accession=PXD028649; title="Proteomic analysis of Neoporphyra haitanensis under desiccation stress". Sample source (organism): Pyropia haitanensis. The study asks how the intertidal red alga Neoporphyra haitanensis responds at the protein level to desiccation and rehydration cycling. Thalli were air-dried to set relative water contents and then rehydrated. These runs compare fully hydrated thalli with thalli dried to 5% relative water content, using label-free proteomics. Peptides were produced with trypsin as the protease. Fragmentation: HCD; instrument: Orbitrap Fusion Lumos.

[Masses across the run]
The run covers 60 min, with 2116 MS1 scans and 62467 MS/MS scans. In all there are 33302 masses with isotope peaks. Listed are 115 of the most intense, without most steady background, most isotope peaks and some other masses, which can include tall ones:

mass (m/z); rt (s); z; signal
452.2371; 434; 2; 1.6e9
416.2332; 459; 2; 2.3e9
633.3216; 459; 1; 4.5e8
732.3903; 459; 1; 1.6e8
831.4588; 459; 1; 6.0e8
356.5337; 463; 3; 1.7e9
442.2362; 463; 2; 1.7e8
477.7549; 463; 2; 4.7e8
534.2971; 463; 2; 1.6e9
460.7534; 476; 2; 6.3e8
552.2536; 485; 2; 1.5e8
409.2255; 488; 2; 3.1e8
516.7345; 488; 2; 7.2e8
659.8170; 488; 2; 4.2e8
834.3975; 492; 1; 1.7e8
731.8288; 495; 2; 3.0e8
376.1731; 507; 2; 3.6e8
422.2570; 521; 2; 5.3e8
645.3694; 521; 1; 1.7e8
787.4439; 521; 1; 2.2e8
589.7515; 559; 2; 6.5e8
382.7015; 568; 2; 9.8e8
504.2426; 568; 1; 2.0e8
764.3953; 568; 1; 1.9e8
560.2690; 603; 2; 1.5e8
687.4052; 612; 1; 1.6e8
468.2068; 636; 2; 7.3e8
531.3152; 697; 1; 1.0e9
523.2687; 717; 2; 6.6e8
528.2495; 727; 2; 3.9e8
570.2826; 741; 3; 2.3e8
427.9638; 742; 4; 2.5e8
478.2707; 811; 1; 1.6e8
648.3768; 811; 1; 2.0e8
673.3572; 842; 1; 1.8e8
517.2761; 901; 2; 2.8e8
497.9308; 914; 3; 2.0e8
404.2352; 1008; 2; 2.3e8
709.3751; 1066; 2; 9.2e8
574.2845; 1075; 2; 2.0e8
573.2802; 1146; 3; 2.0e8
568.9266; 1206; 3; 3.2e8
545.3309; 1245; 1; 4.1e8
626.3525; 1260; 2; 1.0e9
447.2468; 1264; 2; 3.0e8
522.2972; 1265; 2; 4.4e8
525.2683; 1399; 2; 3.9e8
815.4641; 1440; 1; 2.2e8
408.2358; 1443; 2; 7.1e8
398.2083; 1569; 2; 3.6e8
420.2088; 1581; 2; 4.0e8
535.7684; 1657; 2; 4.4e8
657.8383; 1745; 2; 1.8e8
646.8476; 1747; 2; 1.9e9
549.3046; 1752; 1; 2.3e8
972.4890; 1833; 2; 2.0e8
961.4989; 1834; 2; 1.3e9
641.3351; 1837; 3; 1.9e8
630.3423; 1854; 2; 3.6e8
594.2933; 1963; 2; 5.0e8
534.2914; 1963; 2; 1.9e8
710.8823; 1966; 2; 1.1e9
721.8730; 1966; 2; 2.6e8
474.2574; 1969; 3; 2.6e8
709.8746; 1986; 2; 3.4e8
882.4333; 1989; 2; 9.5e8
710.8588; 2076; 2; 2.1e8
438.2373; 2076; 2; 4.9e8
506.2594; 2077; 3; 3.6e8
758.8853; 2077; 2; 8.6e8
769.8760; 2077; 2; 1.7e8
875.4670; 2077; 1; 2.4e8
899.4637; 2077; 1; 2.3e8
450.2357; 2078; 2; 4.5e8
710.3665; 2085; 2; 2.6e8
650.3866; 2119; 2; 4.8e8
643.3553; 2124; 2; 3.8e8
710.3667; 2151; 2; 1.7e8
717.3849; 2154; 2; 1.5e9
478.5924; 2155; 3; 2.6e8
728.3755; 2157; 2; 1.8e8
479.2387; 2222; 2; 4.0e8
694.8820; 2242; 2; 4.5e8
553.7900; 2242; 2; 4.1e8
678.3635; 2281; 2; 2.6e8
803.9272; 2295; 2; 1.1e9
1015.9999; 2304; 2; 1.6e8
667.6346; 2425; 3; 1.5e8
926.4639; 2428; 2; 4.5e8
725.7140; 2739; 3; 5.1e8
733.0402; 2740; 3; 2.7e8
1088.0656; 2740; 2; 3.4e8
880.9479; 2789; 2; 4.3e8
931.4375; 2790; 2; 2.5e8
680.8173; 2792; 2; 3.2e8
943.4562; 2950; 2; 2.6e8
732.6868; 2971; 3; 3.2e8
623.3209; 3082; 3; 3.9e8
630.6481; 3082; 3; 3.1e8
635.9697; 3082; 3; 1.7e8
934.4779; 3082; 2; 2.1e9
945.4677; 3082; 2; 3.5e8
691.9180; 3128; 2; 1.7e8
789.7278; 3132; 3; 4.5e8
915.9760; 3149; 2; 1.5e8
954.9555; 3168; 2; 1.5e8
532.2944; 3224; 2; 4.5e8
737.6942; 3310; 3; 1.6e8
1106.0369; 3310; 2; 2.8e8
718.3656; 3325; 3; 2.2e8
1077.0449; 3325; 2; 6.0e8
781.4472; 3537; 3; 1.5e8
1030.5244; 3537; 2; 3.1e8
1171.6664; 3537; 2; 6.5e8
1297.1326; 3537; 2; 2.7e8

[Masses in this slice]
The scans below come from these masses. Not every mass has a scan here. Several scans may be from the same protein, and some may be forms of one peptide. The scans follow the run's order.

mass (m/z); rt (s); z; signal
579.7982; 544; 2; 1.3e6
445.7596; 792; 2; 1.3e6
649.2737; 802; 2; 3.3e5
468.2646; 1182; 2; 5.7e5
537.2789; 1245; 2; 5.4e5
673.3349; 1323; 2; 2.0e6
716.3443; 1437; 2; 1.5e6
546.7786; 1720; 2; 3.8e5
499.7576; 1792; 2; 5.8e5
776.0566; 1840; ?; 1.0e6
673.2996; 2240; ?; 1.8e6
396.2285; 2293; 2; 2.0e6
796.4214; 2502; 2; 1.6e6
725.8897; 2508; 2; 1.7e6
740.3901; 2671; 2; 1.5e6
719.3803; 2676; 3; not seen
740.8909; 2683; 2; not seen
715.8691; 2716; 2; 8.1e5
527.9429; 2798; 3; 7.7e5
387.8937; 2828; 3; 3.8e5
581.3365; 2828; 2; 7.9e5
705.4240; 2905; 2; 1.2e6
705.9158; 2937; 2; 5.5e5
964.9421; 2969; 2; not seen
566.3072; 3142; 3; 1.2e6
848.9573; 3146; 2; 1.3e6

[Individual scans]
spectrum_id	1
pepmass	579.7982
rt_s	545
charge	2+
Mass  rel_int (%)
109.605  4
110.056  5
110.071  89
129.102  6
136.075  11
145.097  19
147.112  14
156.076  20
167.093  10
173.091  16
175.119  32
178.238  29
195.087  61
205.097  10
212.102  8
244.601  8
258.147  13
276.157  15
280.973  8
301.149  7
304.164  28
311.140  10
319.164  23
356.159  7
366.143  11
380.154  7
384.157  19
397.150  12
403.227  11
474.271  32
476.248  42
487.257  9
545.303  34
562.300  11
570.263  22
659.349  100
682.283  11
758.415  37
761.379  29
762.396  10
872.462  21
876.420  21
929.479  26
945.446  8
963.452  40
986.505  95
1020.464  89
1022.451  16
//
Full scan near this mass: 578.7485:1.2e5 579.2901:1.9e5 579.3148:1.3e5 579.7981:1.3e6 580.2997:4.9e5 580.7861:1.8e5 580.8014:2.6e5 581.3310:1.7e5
What each peak is:
a2 145.097
b2 173.091
y1 175.119
b3-H2O 212.102
y2 304.164
b5-NH3 384.157
y3 403.227
y4 474.271
y5 545.303
y6 659.349
y7 758.415
y8 872.462
y9 929.479
y10 986.505
Match: ATGGNVNAAVER
P(correct): 99%
Alternative assignments: none in contention
Source protein: Uncharacterized protein (I4F81_001853, A0ACC3BNC6, Pyropia yezoensis)

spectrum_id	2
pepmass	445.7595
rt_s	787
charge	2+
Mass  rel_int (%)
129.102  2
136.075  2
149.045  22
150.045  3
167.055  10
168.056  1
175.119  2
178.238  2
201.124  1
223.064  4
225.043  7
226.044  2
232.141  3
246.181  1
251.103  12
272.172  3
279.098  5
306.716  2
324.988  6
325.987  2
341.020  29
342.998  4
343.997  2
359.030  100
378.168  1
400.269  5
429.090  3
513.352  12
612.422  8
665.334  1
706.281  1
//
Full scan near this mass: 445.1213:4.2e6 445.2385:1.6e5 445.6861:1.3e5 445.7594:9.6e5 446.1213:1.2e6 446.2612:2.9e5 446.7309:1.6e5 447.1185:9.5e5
What each peak is:
Y immonium 136.075
y1 175.119
a2 251.103
y2 272.172
b2 279.098
y5++ 306.716
b3 378.168
y3 400.269
y4 513.352
y5 612.422
Match: DYVLKPR
P(correct): 99%
Alternative assignments: none in contention
Source protein: Uncharacterized protein (I4F81_007265, A0ACC3C347, Pyropia yezoensis)

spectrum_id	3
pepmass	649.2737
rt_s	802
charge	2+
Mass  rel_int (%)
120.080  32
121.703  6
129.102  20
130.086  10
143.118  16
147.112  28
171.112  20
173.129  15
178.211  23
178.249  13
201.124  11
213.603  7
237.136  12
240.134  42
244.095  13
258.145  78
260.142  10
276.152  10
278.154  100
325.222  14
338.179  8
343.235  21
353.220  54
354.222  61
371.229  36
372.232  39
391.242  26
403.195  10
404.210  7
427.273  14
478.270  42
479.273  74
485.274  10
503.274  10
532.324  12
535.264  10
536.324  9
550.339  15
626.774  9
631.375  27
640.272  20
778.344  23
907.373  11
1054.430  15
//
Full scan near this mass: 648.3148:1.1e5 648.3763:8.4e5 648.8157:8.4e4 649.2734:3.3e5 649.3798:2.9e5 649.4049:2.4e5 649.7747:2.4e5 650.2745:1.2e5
What each peak is:
F immonium 120.080
y1-H2O 129.102
y1-NH3 130.086
y1 147.112
b2 244.095
y2-H2O 258.145
y2 276.152
y5 535.264
prec-H2O++ 640.272
y7 778.344
y8 907.373
Match: QDFEENGAMEK
P(correct): 90%
Alternative assignments: none in contention
Source protein: Uncharacterized protein (I4F81_007265, A0ACC3C347, Pyropia yezoensis)

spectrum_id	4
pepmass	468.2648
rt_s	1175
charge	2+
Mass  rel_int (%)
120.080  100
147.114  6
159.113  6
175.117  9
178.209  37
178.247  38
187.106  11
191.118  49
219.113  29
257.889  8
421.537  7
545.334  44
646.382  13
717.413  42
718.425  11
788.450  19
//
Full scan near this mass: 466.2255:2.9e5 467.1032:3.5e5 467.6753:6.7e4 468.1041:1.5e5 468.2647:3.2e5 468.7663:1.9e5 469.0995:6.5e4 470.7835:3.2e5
What each peak is:
F immonium 120.080
y1 147.114
a2 191.118
b2 219.113
y5 545.334
y6 646.382
y7 717.413
y8 788.450
Match: FAATPSLTK
P(correct): 95%
Alternative assignments: none in contention
Source protein: Uncharacterized protein (I4F81_003302, A0ACC3BRX7, Pyropia yezoensis)

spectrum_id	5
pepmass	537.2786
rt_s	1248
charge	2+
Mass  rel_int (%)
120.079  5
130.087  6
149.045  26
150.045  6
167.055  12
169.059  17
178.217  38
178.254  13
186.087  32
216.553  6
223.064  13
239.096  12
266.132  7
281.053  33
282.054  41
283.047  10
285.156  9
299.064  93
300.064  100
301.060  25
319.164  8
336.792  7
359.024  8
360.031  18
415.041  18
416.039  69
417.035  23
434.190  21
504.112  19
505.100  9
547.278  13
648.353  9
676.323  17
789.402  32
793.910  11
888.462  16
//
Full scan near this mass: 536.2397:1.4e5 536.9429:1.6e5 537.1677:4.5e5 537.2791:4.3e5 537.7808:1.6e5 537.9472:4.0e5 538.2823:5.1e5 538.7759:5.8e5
What each peak is:
y1-NH3 130.087
b2-NH3 169.059
b2 186.087
b3 285.156
y3 319.164
y4 434.190
y5 547.278
y6 676.323
y7 789.402
y8 888.462
Match: GQVLEIN[Deamidated]GDK
P(correct): 99%
Alternative assignments: none in contention
Source protein: Uncharacterized protein (I4F81_007265, A0ACC3C347, Pyropia yezoensis)

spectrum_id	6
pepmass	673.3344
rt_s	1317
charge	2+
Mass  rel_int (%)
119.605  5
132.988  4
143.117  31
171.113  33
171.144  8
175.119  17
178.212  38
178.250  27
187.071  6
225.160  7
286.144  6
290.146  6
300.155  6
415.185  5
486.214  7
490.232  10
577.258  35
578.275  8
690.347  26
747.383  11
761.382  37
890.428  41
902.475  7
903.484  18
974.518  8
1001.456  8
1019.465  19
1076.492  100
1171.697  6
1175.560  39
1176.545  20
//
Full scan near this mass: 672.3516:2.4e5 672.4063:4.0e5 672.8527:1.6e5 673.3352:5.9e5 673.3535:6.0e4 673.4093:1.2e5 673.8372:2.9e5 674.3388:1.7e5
What each peak is:
a2 143.117
b2 171.113
y1 175.119
int. GE 187.071
y2 290.146
int. VGEE 415.185
y4 490.232
y5 577.258
y6 690.347
y7 761.382
y8 890.428
y9-H2O 1001.456
y9 1019.465
y10 1076.492
y11 1175.560
Match: AVVGEEALSAEDR
P(correct): 99%
Alternative assignments: none in contention
Source protein: Uncharacterized protein (I4F81_007265, A0ACC3C347, Pyropia yezoensis)

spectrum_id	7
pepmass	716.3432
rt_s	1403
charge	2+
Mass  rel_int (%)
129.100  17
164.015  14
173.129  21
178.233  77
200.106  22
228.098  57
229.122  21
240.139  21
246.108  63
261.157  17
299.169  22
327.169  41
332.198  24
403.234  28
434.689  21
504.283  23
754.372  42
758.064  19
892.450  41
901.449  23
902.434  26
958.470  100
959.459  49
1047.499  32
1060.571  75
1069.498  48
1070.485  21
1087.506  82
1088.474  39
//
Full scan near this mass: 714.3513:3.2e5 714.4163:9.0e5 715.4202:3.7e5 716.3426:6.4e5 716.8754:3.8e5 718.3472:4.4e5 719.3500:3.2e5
What each peak is:
b3-H2O 228.098
int. VE 229.122
b3 246.108
y2 261.157
b4-H2O 327.169
y3 332.198
y4 403.234
y5 504.283
y7 754.372
y8 901.449
y9 958.470
y10-H2O 1069.498
y10-NH3 1070.485
y10 1087.506
Match: SGTVEGFSYTAANK
P(correct): 99%
Alternative assignments: none in contention
Source protein: Uncharacterized protein (I4F81_006421, A0ACC3C139, Pyropia yezoensis)

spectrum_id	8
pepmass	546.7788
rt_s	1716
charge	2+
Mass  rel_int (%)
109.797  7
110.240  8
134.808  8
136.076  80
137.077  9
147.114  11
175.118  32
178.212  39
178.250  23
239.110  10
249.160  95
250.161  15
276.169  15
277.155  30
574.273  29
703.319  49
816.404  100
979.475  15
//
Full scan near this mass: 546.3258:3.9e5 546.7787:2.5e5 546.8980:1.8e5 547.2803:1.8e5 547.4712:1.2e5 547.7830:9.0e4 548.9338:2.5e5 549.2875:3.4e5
What each peak is:
Y immonium 136.076
Y immonium M+1 137.077
y1 175.118
a2 249.160
b2 277.155
y4 574.273
y5 703.319
y6 816.404
y7 979.475
Match: LYLEFHDR
P(correct): 99%
Alternative assignments: none in contention
Source protein: Uncharacterized protein (I4F81_007265, A0ACC3C347, Pyropia yezoensis)

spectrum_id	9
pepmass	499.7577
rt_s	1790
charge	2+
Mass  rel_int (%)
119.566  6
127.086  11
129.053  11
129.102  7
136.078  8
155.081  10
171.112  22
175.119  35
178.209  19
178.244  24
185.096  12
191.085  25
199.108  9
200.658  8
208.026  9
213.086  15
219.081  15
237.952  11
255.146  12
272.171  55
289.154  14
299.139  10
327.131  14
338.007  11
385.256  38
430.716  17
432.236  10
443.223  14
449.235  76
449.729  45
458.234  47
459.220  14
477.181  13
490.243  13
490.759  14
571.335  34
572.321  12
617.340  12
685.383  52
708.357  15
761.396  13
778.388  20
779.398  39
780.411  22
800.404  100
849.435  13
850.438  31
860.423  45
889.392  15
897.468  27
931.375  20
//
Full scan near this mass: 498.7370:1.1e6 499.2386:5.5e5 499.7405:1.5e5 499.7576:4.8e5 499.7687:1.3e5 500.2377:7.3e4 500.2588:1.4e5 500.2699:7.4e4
What each peak is:
a2 171.112
y1 175.119
b2 199.108
int. PD 213.086
y2-NH3 255.146
y2 272.171
int. PDN 327.131
y3 385.256
y7++ 449.235
prec-H2O++ 490.759
y4 571.335
y5 685.383
y6 800.404
y7 897.468
Match: TPDNWIPR
P(correct): 99%
Alternative assignments: none in contention
Source protein: Uncharacterized protein (I4F81_003302, A0ACC3BRX7, Pyropia yezoensis)

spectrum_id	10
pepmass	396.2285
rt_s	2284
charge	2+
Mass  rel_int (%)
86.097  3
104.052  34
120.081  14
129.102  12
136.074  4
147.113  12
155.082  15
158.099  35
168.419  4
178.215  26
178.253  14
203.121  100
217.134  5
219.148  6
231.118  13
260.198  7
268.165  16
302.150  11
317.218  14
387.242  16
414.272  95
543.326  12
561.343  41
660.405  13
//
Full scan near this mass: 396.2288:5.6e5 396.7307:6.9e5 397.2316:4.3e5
What each peak is:
L/I immonium 86.097
M immonium 104.052
F immonium 120.081
y1-H2O 129.102
y1 147.113
int. PG 155.082
a2 203.121
b2 231.118
y2 260.198
int. PGL 268.165
int. FPG 302.150
y3 317.218
y4 414.272
y5 561.343
y6 660.405
Match: MVFPGLK
P(correct): 99%
Alternative assignments: none in contention
Source protein: Uncharacterized protein (I4F81_006421, A0ACC3C139, Pyropia yezoensis)

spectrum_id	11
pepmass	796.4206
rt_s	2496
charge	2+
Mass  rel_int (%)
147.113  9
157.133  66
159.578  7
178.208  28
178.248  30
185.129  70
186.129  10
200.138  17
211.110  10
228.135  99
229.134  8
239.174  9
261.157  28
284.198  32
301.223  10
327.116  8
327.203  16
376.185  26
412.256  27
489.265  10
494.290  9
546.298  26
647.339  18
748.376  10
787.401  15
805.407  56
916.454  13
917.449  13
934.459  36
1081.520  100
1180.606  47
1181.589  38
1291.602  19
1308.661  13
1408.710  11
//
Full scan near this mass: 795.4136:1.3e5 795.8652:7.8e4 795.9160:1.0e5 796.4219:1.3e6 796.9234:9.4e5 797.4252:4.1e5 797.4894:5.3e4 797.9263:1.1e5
What each peak is:
y1 147.113
a2 157.133
b2 185.129
int. VQ-CO 200.138
int. VQ 228.135
y2 261.157
b3 284.198
int. VQV 327.203
y3 376.185
b4 412.256
y4 489.265
b5-NH3 494.290
y5 546.298
y6 647.339
y7 748.376
y8 805.407
y9-H2O 916.454
y9-H2O M+1 917.449
y9 934.459
y10 1081.520
y11 1180.606
y12-NH3 1291.602
y12 1308.661
Match: AIVQVFEGTTGIDNK
P(correct): 99%
Alternative assignments: none in contention
Source protein: Uncharacterized protein (I4F81_007265, A0ACC3C347, Pyropia yezoensis)

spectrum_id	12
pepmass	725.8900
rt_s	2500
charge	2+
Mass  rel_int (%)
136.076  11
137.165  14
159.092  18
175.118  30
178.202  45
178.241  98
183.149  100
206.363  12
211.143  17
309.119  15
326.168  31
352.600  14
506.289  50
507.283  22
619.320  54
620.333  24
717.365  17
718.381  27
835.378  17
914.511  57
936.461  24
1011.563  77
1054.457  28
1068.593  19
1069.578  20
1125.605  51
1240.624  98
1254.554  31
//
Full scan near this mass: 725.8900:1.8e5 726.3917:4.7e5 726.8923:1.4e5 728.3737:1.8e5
What each peak is:
y1 175.118
a2 183.149
b2 211.143
b3 326.168
y9++ 506.289
y5 619.320
prec-NH3++ 717.365
y6 718.381
y8 914.511
y9 1011.563
y10 1068.593
y11 1125.605
y12 1240.624
Match: PIDGGPPVVPEAFR
P(correct): 99%
Alternative assignments: none in contention
Source protein: Uncharacterized protein (I4F81_007265, A0ACC3C347, Pyropia yezoensis)

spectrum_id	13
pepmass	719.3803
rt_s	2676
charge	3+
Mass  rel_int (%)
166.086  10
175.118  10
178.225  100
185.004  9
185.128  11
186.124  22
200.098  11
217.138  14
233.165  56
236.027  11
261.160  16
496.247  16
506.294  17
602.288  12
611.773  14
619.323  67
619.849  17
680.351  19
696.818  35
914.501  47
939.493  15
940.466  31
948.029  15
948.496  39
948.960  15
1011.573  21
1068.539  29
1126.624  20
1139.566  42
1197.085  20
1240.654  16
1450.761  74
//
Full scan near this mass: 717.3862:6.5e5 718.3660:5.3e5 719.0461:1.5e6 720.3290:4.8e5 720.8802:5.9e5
What each peak is:
y1 175.118
a2 233.165
b2 261.160
y9++ 506.294
y5-NH3 602.288
y5 619.323
y8 914.501
y9 1011.573
y12 1240.654
y14 1450.761
Match: IFN[Deamidated]GSGKPIDGGPPVVPEAFR picked at isotope +1
P(correct): 80%
Alternative assignments: none in contention
Source protein: Uncharacterized protein (I4F81_007265, A0ACC3C347, Pyropia yezoensis), if the peptide is right

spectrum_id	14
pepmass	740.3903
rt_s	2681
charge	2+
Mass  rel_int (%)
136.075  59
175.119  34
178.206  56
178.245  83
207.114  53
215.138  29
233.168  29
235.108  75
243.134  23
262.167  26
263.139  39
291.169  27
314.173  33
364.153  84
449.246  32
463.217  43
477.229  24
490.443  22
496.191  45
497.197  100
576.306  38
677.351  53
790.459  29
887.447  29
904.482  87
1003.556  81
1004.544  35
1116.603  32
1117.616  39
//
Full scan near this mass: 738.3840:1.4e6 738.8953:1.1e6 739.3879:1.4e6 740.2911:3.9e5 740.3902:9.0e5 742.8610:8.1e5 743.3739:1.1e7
What each peak is:
Y immonium 136.075
a2 207.114
b2 235.108
int. EI 243.134
y3 291.169
int. AEI 314.173
b3 364.153
y5 463.217
b5 576.306
y7 677.351
b8-NH3 887.447
b8 904.482
y10 1003.556
Match: YAEIVNLTLGDGSK
P(correct): 99%
Alternative assignments: none in contention
Source protein: Uncharacterized protein (I4F81_007265, A0ACC3C347, Pyropia yezoensis)

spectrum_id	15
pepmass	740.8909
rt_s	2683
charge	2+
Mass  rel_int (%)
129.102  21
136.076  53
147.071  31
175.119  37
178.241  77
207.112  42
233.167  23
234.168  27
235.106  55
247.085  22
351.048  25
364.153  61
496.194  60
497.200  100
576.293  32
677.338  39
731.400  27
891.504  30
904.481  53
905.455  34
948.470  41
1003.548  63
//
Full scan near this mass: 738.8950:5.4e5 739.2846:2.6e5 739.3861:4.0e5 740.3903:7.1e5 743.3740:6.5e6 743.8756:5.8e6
What each peak is:
y1-H2O 129.102
Y immonium 136.076
a2 207.112
b2 235.106
b3 364.153
b5 576.293
y7 677.338
b8 904.481
y10 1003.548
Match: YAEIVNLTLGDGSK picked at isotope +1
P(correct): 90%
Alternative assignments: none in contention
Source protein: Uncharacterized protein (I4F81_007265, A0ACC3C347, Pyropia yezoensis)

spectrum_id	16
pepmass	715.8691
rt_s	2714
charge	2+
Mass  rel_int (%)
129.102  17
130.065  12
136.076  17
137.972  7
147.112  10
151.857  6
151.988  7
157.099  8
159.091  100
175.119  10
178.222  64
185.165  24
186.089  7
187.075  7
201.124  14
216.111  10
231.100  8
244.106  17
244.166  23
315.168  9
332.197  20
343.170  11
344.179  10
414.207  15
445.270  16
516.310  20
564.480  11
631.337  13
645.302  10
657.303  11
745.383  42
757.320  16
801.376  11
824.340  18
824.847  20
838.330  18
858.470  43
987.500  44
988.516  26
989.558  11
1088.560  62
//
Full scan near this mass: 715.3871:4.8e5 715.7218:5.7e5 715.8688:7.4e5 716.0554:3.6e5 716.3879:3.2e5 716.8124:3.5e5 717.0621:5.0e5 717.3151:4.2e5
What each peak is:
a2 129.102
y1 147.112
b2 157.099
W immonium 159.091
int. NA 186.089
y2-NH3 201.124
int. GW-CO 216.111
int. GW 244.106
y3-NH3 315.168
y3 332.197
b3 343.170
int. TEL 344.179
y4 445.270
y5 516.310
y6 631.337
y7 745.383
y8 858.470
y9 987.500
y10 1088.560
Match: VGWTELNN[Deamidated]ALNAK
P(correct): 90%
Alternative assignments: VGWTELN[Deamidated]NALNAK (5%)
Source protein: Uncharacterized protein (I4F81_003302, A0ACC3BRX7, Pyropia yezoensis)

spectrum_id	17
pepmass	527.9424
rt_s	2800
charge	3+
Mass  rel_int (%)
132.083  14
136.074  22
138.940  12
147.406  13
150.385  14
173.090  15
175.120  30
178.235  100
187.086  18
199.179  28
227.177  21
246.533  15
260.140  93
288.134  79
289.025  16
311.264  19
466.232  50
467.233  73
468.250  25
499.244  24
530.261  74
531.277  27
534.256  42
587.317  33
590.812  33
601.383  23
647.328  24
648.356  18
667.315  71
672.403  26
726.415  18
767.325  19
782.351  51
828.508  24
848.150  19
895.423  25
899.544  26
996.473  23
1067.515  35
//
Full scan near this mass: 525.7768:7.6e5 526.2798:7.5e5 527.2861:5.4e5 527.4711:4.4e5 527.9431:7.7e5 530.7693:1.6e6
What each peak is:
y1 175.120
int. LL-CO 199.179
int. LL 227.177
a2 260.140
b2 288.134
y4 530.261
y9++ 534.256
y10++ 590.812
y5 667.315
y6 782.351
y7 895.423
y8 996.473
y9 1067.515
Match: TWLLATLDHPEER picked at isotope +1
P(correct): 99%
Alternative assignments: none in contention
Source protein: Uncharacterized protein (I4F81_003302, A0ACC3BRX7, Pyropia yezoensis)

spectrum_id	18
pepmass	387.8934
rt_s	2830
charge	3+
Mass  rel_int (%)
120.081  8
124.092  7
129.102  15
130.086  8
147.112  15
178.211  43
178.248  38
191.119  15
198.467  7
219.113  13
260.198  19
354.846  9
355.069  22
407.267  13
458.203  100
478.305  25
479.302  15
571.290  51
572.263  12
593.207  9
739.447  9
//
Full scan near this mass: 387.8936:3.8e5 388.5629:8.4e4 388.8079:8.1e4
What each peak is:
F immonium 120.081
y1-H2O 129.102
y1-NH3 130.086
y1 147.112
int. AF-CO 191.119
int. AF 219.113
y2 260.198
y3 407.267
b4 458.203
y4 478.305
b5 571.290
Match: DRADLIAFLK
P(correct): 99%
Alternative assignments: none in contention
Source protein: Uncharacterized protein (I4F81_006421, A0ACC3C139, Pyropia yezoensis)

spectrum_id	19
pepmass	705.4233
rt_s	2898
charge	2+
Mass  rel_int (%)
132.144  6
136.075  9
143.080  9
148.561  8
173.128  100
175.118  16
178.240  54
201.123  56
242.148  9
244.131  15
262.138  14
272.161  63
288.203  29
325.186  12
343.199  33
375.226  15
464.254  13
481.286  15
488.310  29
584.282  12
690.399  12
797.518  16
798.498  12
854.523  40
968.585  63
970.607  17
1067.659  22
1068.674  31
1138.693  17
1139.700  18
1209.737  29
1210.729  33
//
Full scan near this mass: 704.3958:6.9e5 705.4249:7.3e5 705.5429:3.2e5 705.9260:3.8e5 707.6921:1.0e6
What each peak is:
a2 173.128
b2 201.123
y2-H2O 244.131
y2 262.138
b3 272.161
b4-H2O 325.186
b4 343.199
y3 375.226
y4 488.310
y7 797.518
y8 854.523
y9 968.585
y10 1067.659
y11 1138.693
y11 M+1 1139.700
y12 1209.737
Match: TVAAVNGPLVILDK
P(correct): 99%
Alternative assignments: none in contention
Source protein: Uncharacterized protein (I4F81_007265, A0ACC3C347, Pyropia yezoensis)

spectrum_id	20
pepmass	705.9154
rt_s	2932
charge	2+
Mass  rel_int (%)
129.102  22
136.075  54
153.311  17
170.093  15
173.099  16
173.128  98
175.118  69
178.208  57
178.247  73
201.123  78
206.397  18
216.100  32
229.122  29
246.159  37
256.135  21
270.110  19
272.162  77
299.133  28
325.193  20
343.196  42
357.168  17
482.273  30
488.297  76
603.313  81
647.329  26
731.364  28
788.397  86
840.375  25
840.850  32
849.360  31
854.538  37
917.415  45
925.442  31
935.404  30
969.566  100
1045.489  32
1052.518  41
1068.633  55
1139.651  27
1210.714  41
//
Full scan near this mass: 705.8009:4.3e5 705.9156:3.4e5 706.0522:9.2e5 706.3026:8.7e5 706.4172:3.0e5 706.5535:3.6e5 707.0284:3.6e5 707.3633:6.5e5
Against scan 19, this peptide measures about 0.98 Da heavier. The peaks in common include scan 19's b2, b3, b4 and y8. Shifted by that mass: that scan's y9 to 969.566, y10 to 1068.633, y12 to 1210.714.
What each peak is:
y1-H2O 129.102
a2 173.128
b2 201.123
int. N[Deamidated]GP 270.110
b3 272.162
b4-H2O 325.193
b4 343.196
y8 854.538
y9 969.566
y10 1068.633
y11 1139.651
y12 1210.714
Match: TVAAVN[Deamidated]GPLVILDK
P(correct): 90%
Alternative assignments: none in contention
Source protein: Uncharacterized protein (I4F81_007265, A0ACC3C347, Pyropia yezoensis)

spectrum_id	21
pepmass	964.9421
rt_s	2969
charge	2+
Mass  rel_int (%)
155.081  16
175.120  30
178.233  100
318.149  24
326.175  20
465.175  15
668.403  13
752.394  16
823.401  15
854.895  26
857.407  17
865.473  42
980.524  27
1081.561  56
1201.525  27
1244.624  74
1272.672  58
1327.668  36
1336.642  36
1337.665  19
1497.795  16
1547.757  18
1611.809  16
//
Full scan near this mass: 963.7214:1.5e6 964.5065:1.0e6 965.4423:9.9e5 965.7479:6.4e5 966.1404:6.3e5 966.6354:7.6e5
What each peak is:
int. PG 155.081
y1 175.120
b3 318.149
y6 752.394
y14++ 854.895
y7 865.473
y8 980.524
y9 1081.561
y10 1244.624
y11-CH4SO 1327.668
Match: GYPGYM[Oxidation]YTDLATLYER
P(correct): 98%
Alternative assignments: none in contention
Source protein: Uncharacterized protein (I4F81_007265, A0ACC3C347, Pyropia yezoensis)

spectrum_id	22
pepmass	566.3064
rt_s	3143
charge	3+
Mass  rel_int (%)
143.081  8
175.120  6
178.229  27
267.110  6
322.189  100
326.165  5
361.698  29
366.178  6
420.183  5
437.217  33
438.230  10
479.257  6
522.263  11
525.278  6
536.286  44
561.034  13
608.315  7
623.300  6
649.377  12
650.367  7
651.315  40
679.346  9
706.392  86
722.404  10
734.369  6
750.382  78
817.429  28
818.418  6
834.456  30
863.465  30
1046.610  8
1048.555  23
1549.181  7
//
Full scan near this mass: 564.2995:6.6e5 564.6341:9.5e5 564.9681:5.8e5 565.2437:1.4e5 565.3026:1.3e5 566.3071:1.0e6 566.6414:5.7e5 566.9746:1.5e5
What each peak is:
b2 143.081
y1 175.120
int. HE 267.110
y2 322.189
b6++ 326.165
int. HEV 366.178
y3-NH3 420.183
y3 437.217
b5 522.263
y4 536.286
y5 649.377
b6 651.315
y6 706.392
b7 750.382
y7-NH3 817.429
y7 834.456
b8 863.465
y9 1046.610
b10 1048.555
Match: AAEIHEVIQGLVDFR
P(correct): 99%
Alternative assignments: none in contention
Source protein: Uncharacterized protein (I4F81_003864, A0ACC3BTS2, Pyropia yezoensis)

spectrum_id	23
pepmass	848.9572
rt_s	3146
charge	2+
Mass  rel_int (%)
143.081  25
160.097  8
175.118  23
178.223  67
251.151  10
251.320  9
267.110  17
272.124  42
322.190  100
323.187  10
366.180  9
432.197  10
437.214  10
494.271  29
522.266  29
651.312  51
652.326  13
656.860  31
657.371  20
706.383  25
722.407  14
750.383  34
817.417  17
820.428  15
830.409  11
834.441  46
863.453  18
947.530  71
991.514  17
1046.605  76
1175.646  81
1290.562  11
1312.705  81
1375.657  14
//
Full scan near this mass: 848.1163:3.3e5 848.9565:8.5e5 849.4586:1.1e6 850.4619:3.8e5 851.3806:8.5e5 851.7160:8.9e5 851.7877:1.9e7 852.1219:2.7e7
Same neutral mass as scan 22, in a different charge state and at about the same time. Shared peaks include scan 22's b7, b8, y1, y2, y3, y6, y7 and y9.
What each peak is:
b2 143.081
y1 175.118
int. IH 251.151
int. HE 267.110
b3 272.124
y2 322.190
y3 437.214
a5 494.271
b5 522.266
b6 651.312
y11++ 656.860
y6 706.383
b7 750.383
y7-NH3 817.417
y7 834.441
b8 863.453
y8 947.530
b9 991.514
y9 1046.605
y10 1175.646
y11 1312.705
Match: AAEIHEVIQGLVDFR
P(correct): 99%
Alternative assignments: none in contention
Source protein: Uncharacterized protein (I4F81_003864, A0ACC3BTS2, Pyropia yezoensis)

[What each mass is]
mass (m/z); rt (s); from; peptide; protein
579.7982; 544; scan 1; ATGGNVNAAVER; Uncharacterized protein (A0ACC3BNC6)
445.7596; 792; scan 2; DYVLKPR; Uncharacterized protein (A0ACC3C347)
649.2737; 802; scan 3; QDFEENGAMEK; Uncharacterized protein (A0ACC3C347)
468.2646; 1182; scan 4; FAATPSLTK; Uncharacterized protein (A0ACC3BRX7)
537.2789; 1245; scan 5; GQVLEIN[Deamidated]GDK; Uncharacterized protein (A0ACC3C347)
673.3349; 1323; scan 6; AVVGEEALSAEDR; Uncharacterized protein (A0ACC3C347)
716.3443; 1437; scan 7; SGTVEGFSYTAANK; Uncharacterized protein (A0ACC3C139)
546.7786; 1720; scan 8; LYLEFHDR; Uncharacterized protein (A0ACC3C347)
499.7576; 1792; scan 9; TPDNWIPR; Uncharacterized protein (A0ACC3BRX7)
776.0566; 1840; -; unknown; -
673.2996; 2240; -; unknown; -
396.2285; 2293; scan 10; MVFPGLK; Uncharacterized protein (A0ACC3C139)
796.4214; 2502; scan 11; AIVQVFEGTTGIDNK; Uncharacterized protein (A0ACC3C347)
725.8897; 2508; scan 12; PIDGGPPVVPEAFR; Uncharacterized protein (A0ACC3C347)
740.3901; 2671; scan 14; YAEIVNLTLGDGSK; Uncharacterized protein (A0ACC3C347)
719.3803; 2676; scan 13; IFN[Deamidated]GSGKPIDGGPPVVPEAFR picked at isotope +1 (uncertain); Uncharacterized protein (A0ACC3C347), if the peptide is right
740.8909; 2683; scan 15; YAEIVNLTLGDGSK picked at isotope +1; Uncharacterized protein (A0ACC3C347)
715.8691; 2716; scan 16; VGWTELNN[Deamidated]ALNAK (site uncertain); Uncharacterized protein (A0ACC3BRX7)
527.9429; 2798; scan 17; TWLLATLDHPEER picked at isotope +1; Uncharacterized protein (A0ACC3BRX7)
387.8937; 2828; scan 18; DRADLIAFLK; Uncharacterized protein (A0ACC3C139)
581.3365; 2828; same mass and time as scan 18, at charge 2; DRADLIAFLK; Uncharacterized protein (A0ACC3C139)
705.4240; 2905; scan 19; TVAAVNGPLVILDK; Uncharacterized protein (A0ACC3C347)
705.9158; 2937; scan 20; TVAAVN[Deamidated]GPLVILDK; Uncharacterized protein (A0ACC3C347)
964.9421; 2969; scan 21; GYPGYM[Oxidation]YTDLATLYER; Uncharacterized protein (A0ACC3C347)
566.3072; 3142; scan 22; AAEIHEVIQGLVDFR; Uncharacterized protein (A0ACC3BTS2)
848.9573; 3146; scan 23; AAEIHEVIQGLVDFR; Uncharacterized protein (A0ACC3BTS2)

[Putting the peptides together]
- Scans 2, 3, 5, 6, 8, 11, 12, 14, 15, 19, 20 and 21: 10 peptides of Uncharacterized protein (I4F81_007265, A0ACC3C347, Pyropia yezoensis). These scans cover residues 25-31, 36-49, 55-68, 71-95, 125-138, 237-247, 313-328 and 428-448 of its 508 residues. Scan 13 may belong here too.
- Scans 4, 9, 16 and 17: 4 peptides of Uncharacterized protein (I4F81_003302, A0ACC3BRX7, Pyropia yezoensis). These scans cover residues 94-106, 130-137, 431-443 and 937-945 of its 956 residues.
- Scans 7, 10 and 18: 3 peptides of Uncharacterized protein (I4F81_006421, A0ACC3C139, Pyropia yezoensis). These scans cover residues 229-242, 269-275 and 279-288 of its 292 residues.